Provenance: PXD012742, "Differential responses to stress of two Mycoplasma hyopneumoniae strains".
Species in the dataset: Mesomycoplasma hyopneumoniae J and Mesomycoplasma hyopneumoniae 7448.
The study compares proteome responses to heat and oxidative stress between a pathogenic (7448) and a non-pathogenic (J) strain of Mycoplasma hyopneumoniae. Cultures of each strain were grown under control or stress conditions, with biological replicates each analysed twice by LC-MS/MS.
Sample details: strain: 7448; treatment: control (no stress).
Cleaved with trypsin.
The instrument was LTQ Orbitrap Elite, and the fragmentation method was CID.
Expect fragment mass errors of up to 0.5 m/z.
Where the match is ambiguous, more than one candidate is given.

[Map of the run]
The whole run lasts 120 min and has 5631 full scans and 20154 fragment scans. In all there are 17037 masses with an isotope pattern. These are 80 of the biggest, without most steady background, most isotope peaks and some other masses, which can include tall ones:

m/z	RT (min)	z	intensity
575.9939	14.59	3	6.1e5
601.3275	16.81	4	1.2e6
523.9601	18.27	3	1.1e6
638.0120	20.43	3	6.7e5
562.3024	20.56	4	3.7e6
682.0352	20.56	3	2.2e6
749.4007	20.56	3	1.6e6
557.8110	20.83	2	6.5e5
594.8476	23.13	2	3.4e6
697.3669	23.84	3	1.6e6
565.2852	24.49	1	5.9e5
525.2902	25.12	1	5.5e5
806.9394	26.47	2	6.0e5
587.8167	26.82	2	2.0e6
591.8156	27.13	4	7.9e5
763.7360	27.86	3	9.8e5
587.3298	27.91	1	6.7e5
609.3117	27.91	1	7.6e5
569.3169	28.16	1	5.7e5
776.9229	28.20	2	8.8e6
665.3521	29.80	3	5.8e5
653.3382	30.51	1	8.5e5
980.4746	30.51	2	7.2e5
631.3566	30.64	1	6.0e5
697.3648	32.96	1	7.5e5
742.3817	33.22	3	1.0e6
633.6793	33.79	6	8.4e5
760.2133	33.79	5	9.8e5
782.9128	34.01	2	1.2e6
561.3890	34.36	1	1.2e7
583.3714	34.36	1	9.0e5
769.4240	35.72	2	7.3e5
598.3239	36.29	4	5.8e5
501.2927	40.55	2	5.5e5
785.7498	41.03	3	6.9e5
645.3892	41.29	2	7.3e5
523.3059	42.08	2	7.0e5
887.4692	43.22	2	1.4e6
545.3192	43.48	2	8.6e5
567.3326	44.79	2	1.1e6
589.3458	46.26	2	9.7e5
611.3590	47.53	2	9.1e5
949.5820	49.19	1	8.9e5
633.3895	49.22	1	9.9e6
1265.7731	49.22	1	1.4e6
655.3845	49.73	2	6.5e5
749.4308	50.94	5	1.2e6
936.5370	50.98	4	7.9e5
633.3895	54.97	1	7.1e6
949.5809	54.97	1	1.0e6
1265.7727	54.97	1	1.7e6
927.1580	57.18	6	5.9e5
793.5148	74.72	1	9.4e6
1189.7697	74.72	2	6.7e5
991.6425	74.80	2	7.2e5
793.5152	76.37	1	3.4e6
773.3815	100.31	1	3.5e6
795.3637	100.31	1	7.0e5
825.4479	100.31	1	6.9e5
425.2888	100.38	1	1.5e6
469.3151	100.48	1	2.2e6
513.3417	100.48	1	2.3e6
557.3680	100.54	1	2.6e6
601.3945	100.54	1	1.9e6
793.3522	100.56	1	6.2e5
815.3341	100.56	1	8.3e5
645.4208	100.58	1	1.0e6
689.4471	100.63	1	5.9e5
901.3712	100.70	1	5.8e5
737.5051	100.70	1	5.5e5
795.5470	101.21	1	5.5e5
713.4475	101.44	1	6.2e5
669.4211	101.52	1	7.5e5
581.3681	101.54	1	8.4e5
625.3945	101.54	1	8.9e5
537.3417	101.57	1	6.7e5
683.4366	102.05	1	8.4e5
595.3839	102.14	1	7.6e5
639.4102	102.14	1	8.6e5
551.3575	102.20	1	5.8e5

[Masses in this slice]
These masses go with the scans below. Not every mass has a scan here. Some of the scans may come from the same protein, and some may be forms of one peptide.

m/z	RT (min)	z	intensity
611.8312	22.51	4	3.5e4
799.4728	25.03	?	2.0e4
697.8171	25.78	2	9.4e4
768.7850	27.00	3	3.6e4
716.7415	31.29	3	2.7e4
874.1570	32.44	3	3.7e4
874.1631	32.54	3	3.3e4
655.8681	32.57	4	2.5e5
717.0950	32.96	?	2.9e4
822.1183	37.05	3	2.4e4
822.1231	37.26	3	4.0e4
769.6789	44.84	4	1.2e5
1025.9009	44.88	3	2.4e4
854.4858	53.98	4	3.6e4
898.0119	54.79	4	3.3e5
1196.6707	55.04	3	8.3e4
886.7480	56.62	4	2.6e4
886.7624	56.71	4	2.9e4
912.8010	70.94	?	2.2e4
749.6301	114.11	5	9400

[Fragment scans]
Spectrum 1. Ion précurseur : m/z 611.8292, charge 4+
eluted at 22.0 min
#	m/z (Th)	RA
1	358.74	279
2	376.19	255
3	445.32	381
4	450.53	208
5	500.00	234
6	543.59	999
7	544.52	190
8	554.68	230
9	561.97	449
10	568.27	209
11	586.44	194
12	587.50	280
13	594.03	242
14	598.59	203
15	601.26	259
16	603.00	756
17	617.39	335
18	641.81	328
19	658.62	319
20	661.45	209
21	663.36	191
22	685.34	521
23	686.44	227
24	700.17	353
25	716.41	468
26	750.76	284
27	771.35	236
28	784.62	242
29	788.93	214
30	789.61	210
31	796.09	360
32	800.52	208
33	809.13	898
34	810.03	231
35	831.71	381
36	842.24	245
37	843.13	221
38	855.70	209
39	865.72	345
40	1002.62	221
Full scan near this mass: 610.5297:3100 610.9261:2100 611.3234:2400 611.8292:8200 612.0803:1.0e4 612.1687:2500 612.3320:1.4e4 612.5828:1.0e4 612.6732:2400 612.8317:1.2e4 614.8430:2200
Fragment matches: y4 = 445.32, y6 = 617.39, y7 = 716.41, y7²⁺ = 358.74, y11²⁺ = 601.26, y12²⁺ = 658.62, y14²⁺ = 796.09, y15²⁺ = 831.71, b5-NH3 = 568.27
Suggested sequence: [Acetyl]-RTTPSVVAFKNNEEIVGDAAKR [low, 50%] or RTTPSVVAFK[Acetyl]NNEEIVGDAAKR [low, 40%]
These differ only in where the modification sits.
Source protein: Chaperone protein DnaK (dnaK, Q4A8U5)

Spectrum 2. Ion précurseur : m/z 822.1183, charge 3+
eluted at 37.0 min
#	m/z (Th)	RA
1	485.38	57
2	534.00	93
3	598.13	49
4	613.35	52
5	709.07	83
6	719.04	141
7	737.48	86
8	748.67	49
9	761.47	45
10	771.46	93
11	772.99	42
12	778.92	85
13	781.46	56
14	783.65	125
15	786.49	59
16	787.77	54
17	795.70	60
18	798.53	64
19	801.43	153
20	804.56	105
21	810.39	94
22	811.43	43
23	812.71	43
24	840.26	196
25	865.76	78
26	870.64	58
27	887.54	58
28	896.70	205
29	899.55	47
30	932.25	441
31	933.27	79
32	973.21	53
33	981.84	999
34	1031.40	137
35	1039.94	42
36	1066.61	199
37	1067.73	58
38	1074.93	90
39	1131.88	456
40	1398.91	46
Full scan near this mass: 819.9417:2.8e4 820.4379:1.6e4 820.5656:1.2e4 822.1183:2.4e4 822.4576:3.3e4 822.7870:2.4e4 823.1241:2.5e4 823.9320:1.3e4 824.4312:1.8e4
Fragment matches: y7 = 771.46, y8 = 870.64, y10 = 1066.61, y10²⁺ = 534.00, y13²⁺ = 719.04, y14²⁺ = 783.65, y15²⁺ = 840.26, y16²⁺ = 896.70, y17²⁺ = 932.25, y18²⁺ = 981.84, y19²⁺ = 1031.40, y20²⁺ = 1074.93, y21²⁺ = 1131.88, b8 = 786.49, b9 = 899.55, b13 = 1398.91, b14²⁺ = 748.67, y16-H2O²⁺ = 887.54, y10 13C = 1067.73
Suggested sequence: TTNSVVAIIENQKPVVLENPNGK [very high, 99%]
Source protein: Chaperone protein DnaK (dnaK, Q4A8U5)

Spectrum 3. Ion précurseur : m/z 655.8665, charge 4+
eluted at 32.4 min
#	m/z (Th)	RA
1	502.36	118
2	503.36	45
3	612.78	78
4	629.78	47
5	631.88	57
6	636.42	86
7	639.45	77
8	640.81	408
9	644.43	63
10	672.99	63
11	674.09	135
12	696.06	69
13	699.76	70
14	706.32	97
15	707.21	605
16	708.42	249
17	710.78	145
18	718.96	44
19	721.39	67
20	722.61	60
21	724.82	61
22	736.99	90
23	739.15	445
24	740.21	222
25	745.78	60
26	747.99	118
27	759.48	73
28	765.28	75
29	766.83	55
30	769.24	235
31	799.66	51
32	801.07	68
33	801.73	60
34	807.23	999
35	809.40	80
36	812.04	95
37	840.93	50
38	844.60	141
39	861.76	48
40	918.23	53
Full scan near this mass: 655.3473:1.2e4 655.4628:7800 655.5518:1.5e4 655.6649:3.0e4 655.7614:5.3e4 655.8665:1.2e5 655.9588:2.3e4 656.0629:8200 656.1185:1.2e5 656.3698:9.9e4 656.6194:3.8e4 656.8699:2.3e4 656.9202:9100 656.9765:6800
Fragment matches: y16²⁺ = 918.23, y18³⁺ = 674.09, y19³⁺ = 707.21, y22³⁺ = 807.23
Suggested sequence: TTNSVVAIIENQKPVVLENPNGKR [very low, 35%]
Source protein: Chaperone protein DnaK (dnaK, Q4A8U5), if the peptide is right

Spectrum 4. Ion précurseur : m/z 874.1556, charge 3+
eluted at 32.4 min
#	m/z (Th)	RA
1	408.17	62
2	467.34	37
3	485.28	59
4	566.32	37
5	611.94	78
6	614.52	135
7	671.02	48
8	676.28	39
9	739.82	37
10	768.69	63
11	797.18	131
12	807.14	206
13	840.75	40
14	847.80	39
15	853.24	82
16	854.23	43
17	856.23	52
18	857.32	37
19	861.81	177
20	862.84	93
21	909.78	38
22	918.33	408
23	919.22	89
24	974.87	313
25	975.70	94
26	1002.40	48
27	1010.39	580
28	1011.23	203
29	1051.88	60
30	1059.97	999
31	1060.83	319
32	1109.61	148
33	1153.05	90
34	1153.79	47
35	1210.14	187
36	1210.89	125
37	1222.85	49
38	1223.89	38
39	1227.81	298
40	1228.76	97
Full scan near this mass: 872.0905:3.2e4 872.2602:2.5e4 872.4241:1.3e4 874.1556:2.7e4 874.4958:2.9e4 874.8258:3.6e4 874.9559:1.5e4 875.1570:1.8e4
Against scan 2, this peptide measures about 156.11 Da heavier. Moved by the same mass, divided by the ion's charge: scan 2's y10 to 1222.85 (y11 here), y10²⁺ to 611.94 (y11²⁺ here), y13²⁺ to 797.18 (y14²⁺ here), y14²⁺ to 861.81 (y15²⁺ here), y15²⁺ to 918.33 (y16²⁺ here).
Fragment matches: y11 = 1222.85, y11²⁺ = 611.94, y12²⁺ = 676.28, y14²⁺ = 797.18, y15²⁺ = 861.81, y16²⁺ = 918.33, y17²⁺ = 974.87, y18²⁺ = 1010.39, y19²⁺ = 1059.97, y20²⁺ = 1109.61, y21²⁺ = 1153.05, y22²⁺ = 1210.14, y22³⁺ = 807.14, y23³⁺ = 840.75, b16²⁺ = 847.80, b5-H2O = 485.28
Suggested sequence: TTNSVVAIIENQKPVVLENPNGKR [very high, 99%]
Source protein: Chaperone protein DnaK (dnaK, Q4A8U5)

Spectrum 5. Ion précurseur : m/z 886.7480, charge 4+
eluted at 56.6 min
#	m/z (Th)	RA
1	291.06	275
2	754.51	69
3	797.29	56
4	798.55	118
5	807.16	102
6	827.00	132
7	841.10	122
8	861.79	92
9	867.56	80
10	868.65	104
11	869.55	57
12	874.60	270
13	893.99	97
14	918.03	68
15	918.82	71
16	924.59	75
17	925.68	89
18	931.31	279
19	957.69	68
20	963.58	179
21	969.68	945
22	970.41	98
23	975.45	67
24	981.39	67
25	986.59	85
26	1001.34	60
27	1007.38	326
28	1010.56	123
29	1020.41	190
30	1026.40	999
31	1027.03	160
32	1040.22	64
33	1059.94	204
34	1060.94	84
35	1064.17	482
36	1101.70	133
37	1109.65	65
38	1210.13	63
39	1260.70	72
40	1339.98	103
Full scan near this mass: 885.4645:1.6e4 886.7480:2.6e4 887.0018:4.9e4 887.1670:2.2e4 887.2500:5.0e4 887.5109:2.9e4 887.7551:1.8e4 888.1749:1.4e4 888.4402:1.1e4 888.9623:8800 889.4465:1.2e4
Compared with scan 4, the neutral mass is about 923.52 Da heavier. Recurring here: that scan's y15²⁺, y16²⁺, y18²⁺, y19²⁺ and y22³⁺.
Fragment matches: y9 = 1026.40, y15²⁺ = 861.79, y16²⁺ = 918.03, y18²⁺ = 1010.56, y19²⁺ = 1059.94, y22³⁺ = 807.16, y24³⁺ = 874.60, y27³⁺ = 969.68, y31³⁺ = 1101.70, b7 = 754.51, b8 = 867.56, b9 = 924.59, y28³⁺ or b10-H2O = 1007.38
Suggested sequence: EIILGIDLGTTNSVVAIIENQKPVVLENPNGKR [high, 90%]
Source protein: Chaperone protein DnaK (dnaK, Q4A8U5)

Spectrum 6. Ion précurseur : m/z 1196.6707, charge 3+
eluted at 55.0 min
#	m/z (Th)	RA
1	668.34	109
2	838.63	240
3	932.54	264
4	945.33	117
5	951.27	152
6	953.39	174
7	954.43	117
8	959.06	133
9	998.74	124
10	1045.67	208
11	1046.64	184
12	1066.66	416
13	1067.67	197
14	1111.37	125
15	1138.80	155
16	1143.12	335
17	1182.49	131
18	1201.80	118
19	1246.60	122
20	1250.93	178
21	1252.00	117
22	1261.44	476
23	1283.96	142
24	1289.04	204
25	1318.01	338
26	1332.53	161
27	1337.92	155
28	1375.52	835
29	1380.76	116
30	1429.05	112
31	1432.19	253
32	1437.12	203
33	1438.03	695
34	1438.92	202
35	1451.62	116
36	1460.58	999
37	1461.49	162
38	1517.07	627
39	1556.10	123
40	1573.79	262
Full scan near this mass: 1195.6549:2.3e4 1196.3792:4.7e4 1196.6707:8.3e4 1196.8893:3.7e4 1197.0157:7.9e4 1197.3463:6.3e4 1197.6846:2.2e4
Fragment matches: y13 = 1438.03, y17²⁺ = 932.54, y25²⁺ = 1318.01, y26²⁺ = 1375.52, y27²⁺ = 1432.19, y28²⁺ = 1460.58, y29²⁺ = 1517.07, y30²⁺ = 1573.79, b6 = 668.34, b8 = 838.63, b10 = 1066.66, b24²⁺ = 1261.44, y13 13C = 1438.92
Suggested sequence: AKEIILGIDLGTTNSVVAIIENQKPVVLENPN[Deamidated]GK [low, 50%] or AKEIILGIDLGTTNSVVAIIEN[Deamidated]QKPVVLENPNGK [very low, 15%] or AKEIILGIDLGTTNSVVAIIENQ[Deamidated]KPVVLENPNGK [very low, 10%] or AKEIILGIDLGTTNSVVAIIENQKPVVLEN[Deamidated]PNGK [very low, 10%]
These differ only in where the modification sits.
Source protein: Chaperone protein DnaK (dnaK, Q4A8U5)

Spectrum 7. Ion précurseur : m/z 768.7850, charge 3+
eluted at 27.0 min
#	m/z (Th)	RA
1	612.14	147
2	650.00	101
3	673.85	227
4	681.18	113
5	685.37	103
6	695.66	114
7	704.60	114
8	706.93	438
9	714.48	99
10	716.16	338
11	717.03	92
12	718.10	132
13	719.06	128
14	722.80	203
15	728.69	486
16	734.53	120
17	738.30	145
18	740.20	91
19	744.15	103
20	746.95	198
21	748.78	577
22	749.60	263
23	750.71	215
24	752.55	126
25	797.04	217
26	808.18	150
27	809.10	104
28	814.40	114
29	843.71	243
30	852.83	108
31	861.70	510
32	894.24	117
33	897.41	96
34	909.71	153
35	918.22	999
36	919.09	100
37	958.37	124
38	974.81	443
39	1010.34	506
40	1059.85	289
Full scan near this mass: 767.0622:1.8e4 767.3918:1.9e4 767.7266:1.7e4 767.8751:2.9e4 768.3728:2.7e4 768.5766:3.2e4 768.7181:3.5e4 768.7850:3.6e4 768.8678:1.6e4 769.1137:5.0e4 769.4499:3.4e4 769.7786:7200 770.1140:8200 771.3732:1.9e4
Against scan 4, this peptide measures about 316.11 Da lighter. Shared peaks include that scan's y11²⁺, y14²⁺, y15²⁺, y16²⁺, y17²⁺, y18²⁺ and y19²⁺.
Fragment matches: y6 = 685.37, y7 = 814.40, y11²⁺ = 612.14, y14²⁺ = 797.04, y15²⁺ = 861.70, y16²⁺ = 918.22, y17²⁺ = 974.81, y18²⁺ = 1010.34, y19²⁺ = 1059.85, y19³⁺ = 706.93
Suggested sequence: SVVAIIENQKPVVLENPNGKR [very high, 99%]
Source protein: Chaperone protein DnaK (dnaK, Q4A8U5)

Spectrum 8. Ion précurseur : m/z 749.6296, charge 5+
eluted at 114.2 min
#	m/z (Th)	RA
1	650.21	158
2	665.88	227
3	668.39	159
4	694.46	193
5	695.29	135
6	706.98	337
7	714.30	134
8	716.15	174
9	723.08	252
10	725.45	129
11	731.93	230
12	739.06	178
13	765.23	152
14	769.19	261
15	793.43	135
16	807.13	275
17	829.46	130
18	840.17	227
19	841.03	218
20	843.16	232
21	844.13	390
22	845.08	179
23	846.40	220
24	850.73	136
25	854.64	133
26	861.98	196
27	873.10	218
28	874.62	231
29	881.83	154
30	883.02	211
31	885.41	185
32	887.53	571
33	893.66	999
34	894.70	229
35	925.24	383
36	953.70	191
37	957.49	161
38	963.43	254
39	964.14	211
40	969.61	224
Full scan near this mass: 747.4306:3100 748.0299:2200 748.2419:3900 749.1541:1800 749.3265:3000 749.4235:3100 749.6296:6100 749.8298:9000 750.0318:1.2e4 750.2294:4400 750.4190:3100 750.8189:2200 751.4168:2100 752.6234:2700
Fragment matches: y25³⁺ = 893.66, b7 = 725.45, b9 = 953.70, b6 or y6-H2O = 668.39
Suggested sequence: AKEIILGIDLGTTNSVVAIIENQKPVVLENPN[Deamidated]GKR [very low, 20%] or AKEIILGIDLGTTNSVVAIIENQKPVVLENPNGKR via the M+1 peak [very low, 5%]
Source protein: Chaperone protein DnaK (dnaK, Q4A8U5), if the peptide is right

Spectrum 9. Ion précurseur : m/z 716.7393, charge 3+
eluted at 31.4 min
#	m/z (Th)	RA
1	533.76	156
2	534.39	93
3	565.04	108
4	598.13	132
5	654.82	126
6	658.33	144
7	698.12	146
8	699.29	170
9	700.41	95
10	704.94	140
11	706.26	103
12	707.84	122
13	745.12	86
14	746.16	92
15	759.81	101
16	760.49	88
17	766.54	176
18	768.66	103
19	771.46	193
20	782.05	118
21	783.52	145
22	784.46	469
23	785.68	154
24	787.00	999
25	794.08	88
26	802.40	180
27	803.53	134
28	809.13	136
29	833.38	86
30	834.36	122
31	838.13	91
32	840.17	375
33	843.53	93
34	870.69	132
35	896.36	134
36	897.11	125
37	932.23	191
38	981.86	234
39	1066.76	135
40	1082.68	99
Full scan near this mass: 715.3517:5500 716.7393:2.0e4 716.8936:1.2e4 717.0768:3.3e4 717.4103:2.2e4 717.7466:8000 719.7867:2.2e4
Against scan 7, this peptide measures about 156.14 Da lighter. Moved by the same mass, divided by the ion's charge: that scan's y7 to 658.33 (y6 here), y15²⁺ to 783.52 (y14²⁺ here), y16²⁺ to 840.17 (y15²⁺ here), y18²⁺ to 932.23 (y17²⁺ here), y19²⁺ to 981.86 (y18²⁺ here).
Fragment matches: y6 = 658.33, y7 = 771.46, y8 = 870.69, y10 = 1066.76, y14²⁺ = 783.52, y15²⁺ = 840.17, y17²⁺ = 932.23, y18²⁺ = 981.86, b10 = 1082.68, b14²⁺ = 746.16
Suggested sequence: SVVAIIENQKPVVLENPNGK [very high, 99%]
Source protein: Chaperone protein DnaK (dnaK, Q4A8U5)

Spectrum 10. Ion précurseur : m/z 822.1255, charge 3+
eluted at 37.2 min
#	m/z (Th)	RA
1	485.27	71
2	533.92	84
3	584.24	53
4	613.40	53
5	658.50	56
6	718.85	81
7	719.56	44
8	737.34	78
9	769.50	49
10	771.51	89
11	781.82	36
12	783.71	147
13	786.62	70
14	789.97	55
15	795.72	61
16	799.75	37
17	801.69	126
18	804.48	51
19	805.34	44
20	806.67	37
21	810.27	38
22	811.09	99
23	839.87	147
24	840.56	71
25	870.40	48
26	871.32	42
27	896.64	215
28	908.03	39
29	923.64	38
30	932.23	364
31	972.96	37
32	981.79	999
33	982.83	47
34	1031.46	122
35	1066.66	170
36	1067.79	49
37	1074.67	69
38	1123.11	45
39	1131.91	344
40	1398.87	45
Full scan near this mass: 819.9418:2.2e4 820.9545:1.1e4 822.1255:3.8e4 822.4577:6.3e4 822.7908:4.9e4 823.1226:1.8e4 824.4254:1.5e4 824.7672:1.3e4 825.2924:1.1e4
The same precursor as scan 2 and at about the same time. Recurring here: scan 2's y13²⁺, y14²⁺, y15²⁺, y16²⁺, y17²⁺, y18²⁺, y19²⁺ and y21²⁺.
Fragment matches: y6 = 658.50, y7 = 771.51, y8 = 870.40, y10 = 1066.66, y10²⁺ = 533.92, y13²⁺ = 718.85, y14²⁺ = 783.71, y15²⁺ = 839.87, y16²⁺ = 896.64, y17²⁺ = 932.23, y18²⁺ = 981.79, y19²⁺ = 1031.46, y21²⁺ = 1131.91, b8 = 786.62, b13 = 1398.87, b8-NH3 = 769.50, y10 13C = 1067.79
Suggested sequence: TTNSVVAIIENQKPVVLENPNGK [very high, 99%]
Source protein: Chaperone protein DnaK (dnaK, Q4A8U5)

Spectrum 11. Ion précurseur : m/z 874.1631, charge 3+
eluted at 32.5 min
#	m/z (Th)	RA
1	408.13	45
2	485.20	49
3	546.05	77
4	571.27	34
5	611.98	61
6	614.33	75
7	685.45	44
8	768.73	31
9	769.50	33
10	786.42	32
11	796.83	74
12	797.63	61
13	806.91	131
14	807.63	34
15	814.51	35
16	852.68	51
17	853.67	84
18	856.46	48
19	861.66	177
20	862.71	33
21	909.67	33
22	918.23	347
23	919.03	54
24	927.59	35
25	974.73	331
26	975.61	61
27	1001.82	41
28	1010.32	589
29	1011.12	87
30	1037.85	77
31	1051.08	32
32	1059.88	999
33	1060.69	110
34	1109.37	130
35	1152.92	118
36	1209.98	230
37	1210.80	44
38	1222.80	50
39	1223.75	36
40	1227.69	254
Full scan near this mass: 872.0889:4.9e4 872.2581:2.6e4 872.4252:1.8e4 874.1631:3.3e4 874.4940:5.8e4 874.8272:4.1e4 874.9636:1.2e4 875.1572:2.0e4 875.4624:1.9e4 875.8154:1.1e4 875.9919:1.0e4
Same precursor as scan 4 and at about the same time. Recurring here: that scan's y16²⁺, y17²⁺, y18²⁺, y19²⁺, y20²⁺, y21²⁺, y22²⁺ and y22³⁺.
Fragment matches: y5 = 571.27, y6 = 685.45, y7 = 814.51, y8 = 927.59, y11 = 1222.80, y11²⁺ = 611.98, y15²⁺ = 861.66, y16²⁺ = 918.23, y17²⁺ = 974.73, y18²⁺ = 1010.32, y19²⁺ = 1059.88, y20²⁺ = 1109.37, y21²⁺ = 1152.92, y22²⁺ = 1209.98, y22³⁺ = 806.91, b8 = 786.42, b5-H2O = 485.20, b8-NH3 = 769.50
Suggested sequence: TTNSVVAIIENQKPVVLENPNGKR [very high, 99%]
Source protein: Chaperone protein DnaK (dnaK, Q4A8U5)

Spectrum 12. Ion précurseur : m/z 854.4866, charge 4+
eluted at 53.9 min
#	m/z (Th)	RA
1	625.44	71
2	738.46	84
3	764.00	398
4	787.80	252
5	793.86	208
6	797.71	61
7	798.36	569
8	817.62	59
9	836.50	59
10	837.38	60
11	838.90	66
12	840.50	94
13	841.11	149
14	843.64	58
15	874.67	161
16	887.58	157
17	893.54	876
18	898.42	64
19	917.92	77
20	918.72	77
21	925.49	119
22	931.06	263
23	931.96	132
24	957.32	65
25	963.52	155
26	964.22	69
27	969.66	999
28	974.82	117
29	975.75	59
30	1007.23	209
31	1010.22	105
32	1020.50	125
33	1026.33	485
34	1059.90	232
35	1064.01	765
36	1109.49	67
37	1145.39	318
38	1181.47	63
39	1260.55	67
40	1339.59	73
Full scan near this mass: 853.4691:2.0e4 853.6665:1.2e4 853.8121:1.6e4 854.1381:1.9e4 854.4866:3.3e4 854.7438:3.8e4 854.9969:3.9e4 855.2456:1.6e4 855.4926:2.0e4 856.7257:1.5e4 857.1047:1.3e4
Compared with scan 5, this peptide measures about 129.05 Da lighter. Shared peaks include that scan's y16²⁺, y18²⁺ and y19²⁺. Shifted by that mass: scan 5's b7 to 625.44 (b6 here), b8 to 738.46 (b7 here).
Fragment matches: y16²⁺ = 917.92, y17²⁺ = 974.82, y18²⁺ = 1010.22, y19²⁺ = 1059.90, y20²⁺ = 1109.49, y23²⁺ = 1260.55, y23³⁺ = 840.50, y25²⁺ = 1339.59, y25³⁺ = 893.54, y26³⁺ = 931.06, y28³⁺ = 1007.23, y30³⁺ = 1064.01, b6 = 625.44, b7 = 738.46, b22²⁺ = 1145.39, y9 or y29³⁺ = 1026.33
Suggested sequence: IILGIDLGTTNSVVAIIENQKPVVLENPNGKR [high, 90%]
Source protein: Chaperone protein DnaK (dnaK, Q4A8U5)

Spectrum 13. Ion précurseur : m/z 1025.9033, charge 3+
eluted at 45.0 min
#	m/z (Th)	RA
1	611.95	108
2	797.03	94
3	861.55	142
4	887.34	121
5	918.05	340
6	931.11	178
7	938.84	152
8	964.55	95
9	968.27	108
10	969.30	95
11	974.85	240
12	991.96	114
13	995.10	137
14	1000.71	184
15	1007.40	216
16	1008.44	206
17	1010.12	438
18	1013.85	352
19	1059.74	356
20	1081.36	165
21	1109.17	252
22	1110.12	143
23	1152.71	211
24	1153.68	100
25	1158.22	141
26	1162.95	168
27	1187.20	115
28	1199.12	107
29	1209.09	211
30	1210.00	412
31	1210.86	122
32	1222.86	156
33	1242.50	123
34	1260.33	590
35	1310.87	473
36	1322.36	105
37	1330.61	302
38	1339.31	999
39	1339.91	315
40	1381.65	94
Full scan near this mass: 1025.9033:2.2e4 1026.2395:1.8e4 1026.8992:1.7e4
Compared with scan 12, the neutral mass is about 339.23 Da lighter. Shared peaks include scan 12's y16²⁺, y17²⁺, y18²⁺, y19²⁺, y20²⁺, y23²⁺, y25²⁺ and y26³⁺.
Fragment matches: y11 = 1222.86, y11²⁺ = 611.95, y14²⁺ = 797.03, y15²⁺ = 861.55, y16²⁺ = 918.05, y17²⁺ = 974.85, y18²⁺ = 1010.12, y19²⁺ = 1059.74, y20²⁺ = 1109.17, y21²⁺ = 1152.71, y22²⁺ = 1210.00, y23²⁺ = 1260.33, y24²⁺ = 1310.87, y25²⁺ = 1339.31, y26³⁺ = 931.11, b23-H2O²⁺ = 1187.20
Suggested sequence: GIDLGTTNSVVAIIENQKPVVLENPNGKR [high, 90%]
Source protein: Chaperone protein DnaK (dnaK, Q4A8U5)

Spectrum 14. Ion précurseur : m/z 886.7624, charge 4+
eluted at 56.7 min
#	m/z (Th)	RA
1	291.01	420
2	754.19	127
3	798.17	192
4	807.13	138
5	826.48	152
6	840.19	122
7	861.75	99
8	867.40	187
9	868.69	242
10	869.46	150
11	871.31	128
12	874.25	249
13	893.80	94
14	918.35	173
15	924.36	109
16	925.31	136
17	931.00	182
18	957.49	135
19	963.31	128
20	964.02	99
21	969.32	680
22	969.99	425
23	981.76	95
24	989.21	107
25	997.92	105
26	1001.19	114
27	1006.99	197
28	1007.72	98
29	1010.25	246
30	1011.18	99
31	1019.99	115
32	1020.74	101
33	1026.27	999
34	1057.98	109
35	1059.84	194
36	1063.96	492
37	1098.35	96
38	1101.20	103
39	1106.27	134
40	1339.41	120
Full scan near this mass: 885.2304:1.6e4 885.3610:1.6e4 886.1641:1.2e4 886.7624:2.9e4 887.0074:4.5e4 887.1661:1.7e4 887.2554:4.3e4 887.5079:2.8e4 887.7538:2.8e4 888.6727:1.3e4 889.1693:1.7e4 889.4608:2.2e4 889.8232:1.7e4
Same precursor as scan 5 and at about the same time. The peaks in common include scan 5's b8, b9, y9, y16²⁺, y18²⁺, y19²⁺, y24³⁺ and y27³⁺.
Fragment matches: y9 = 1026.27, y16²⁺ = 918.35, y18²⁺ = 1010.25, y19²⁺ = 1059.84, y24³⁺ = 874.25, y25²⁺ = 1339.41, y26³⁺ = 931.00, y27³⁺ = 969.32, y28³⁺ = 1006.99, y30³⁺ = 1063.96, b7 = 754.19, b8 = 867.40, b9 = 924.36
Suggested sequence: EIILGIDLGTTNSVVAIIENQKPVVLENPNGKR [high, 90%]
Source protein: Chaperone protein DnaK (dnaK, Q4A8U5)

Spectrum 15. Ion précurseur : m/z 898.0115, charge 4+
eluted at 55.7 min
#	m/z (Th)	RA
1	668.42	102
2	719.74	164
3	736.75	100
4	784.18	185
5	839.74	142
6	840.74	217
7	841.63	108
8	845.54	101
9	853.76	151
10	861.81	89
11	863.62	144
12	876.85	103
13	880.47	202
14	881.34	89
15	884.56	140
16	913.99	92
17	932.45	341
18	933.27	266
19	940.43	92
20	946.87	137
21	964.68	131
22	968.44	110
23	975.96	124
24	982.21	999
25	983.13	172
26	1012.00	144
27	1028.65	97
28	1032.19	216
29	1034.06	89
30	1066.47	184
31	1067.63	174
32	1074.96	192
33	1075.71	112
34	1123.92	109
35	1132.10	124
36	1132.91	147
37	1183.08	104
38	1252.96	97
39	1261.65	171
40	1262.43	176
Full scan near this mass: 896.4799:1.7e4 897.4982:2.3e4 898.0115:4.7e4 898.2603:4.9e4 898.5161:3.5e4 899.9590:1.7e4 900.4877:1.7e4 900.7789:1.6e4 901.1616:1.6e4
Fragment matches: y17²⁺ = 932.45, y18²⁺ = 982.21, y20²⁺ = 1074.96, y21²⁺ = 1132.91, y22²⁺ = 1183.08, b6 = 668.42, b17²⁺ = 863.62, b20²⁺ = 1012.00, b24²⁺ = 1261.65
Suggested sequence: AKEIILGIDLGTTN[Deamidated]SVVAIIENQKPVVLENPN[Deamidated]GK [low, 45%] or AKEIILGIDLGTTNSVVAIIEN[Deamidated]QKPVVLENPN[Deamidated]GK [very low, 10%] or AKEIILGIDLGTTNSVVAIIEN[Deamidated]QKPVVLENPNGK via the M+1 peak [very low, 10%] or AKEIILGIDLGTTNSVVAIIENQ[Deamidated]KPVVLENPN[Deamidated]GK [very low, 5%]
Source protein: Chaperone protein DnaK (dnaK, Q4A8U5), if the peptide is right

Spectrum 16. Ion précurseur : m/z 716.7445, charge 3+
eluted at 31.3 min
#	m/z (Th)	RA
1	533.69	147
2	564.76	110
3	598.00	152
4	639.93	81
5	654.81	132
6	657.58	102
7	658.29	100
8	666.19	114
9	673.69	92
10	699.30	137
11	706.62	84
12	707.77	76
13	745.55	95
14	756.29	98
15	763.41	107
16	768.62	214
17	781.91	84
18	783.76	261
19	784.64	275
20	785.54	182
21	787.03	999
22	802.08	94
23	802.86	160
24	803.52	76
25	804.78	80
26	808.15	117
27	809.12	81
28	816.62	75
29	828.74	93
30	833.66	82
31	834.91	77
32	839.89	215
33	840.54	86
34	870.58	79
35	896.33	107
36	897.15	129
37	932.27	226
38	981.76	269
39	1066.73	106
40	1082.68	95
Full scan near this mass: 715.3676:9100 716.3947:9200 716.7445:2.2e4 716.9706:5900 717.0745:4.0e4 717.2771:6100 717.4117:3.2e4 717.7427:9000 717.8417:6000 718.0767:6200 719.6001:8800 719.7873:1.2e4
Same precursor as scan 9 and at about the same time. Recurring here: that scan's b10, y6, y8, y10, y14²⁺, y15²⁺, y17²⁺ and y18²⁺.
Fragment matches: y6 = 658.29, y8 = 870.58, y10 = 1066.73, y11²⁺ = 598.00, y14²⁺ = 783.76, y15²⁺ = 839.89, y17²⁺ = 932.27, y18²⁺ = 981.76, b10 = 1082.68, b12²⁺ = 639.93
Suggested sequence: SVVAIIENQKPVVLENPNGK [high, 90%]
Source protein: Chaperone protein DnaK (dnaK, Q4A8U5)

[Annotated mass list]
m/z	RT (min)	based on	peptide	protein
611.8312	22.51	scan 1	[Acetyl]-RTTPSVVAFKNNEEIVGDAAKR (site uncertain)	dnaK
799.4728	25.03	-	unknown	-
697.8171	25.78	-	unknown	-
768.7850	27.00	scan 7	SVVAIIENQKPVVLENPNGKR	dnaK
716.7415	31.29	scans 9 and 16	SVVAIIENQKPVVLENPNGK	dnaK
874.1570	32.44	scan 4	TTNSVVAIIENQKPVVLENPNGKR	dnaK
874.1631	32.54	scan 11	TTNSVVAIIENQKPVVLENPNGKR	dnaK
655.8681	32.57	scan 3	TTNSVVAIIENQKPVVLENPNGKR (only a guess)	dnaK, if the peptide is right
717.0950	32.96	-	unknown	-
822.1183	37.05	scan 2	TTNSVVAIIENQKPVVLENPNGK	dnaK
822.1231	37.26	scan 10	TTNSVVAIIENQKPVVLENPNGK	dnaK
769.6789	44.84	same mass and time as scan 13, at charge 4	GIDLGTTNSVVAIIENQKPVVLENPNGKR	dnaK
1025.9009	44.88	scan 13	GIDLGTTNSVVAIIENQKPVVLENPNGKR	dnaK
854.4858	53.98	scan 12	IILGIDLGTTNSVVAIIENQKPVVLENPNGKR	dnaK
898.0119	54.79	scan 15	AKEIILGIDLGTTN[Deamidated]SVVAIIENQKPVVLENPN[Deamidated]GK (only a guess)	dnaK, if the peptide is right
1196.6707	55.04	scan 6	AKEIILGIDLGTTNSVVAIIENQKPVVLENPN[Deamidated]GK (site uncertain)	dnaK
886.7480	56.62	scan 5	EIILGIDLGTTNSVVAIIENQKPVVLENPNGKR	dnaK
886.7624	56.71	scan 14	EIILGIDLGTTNSVVAIIENQKPVVLENPNGKR	dnaK
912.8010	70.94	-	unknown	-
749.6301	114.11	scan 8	AKEIILGIDLGTTNSVVAIIENQKPVVLENPN[Deamidated]GKR (only a guess)	dnaK, if the peptide is right

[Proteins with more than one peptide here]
- Scans 1, 2, 4, 5, 6, 7, 9, 10, 11, 12, 13, 14 and 16: 9 peptides of Chaperone protein DnaK (dnaK, Q4A8U5). These scans cover residues 2-57 of its 600 residues. Scans 3, 8 and 15 may belong here too.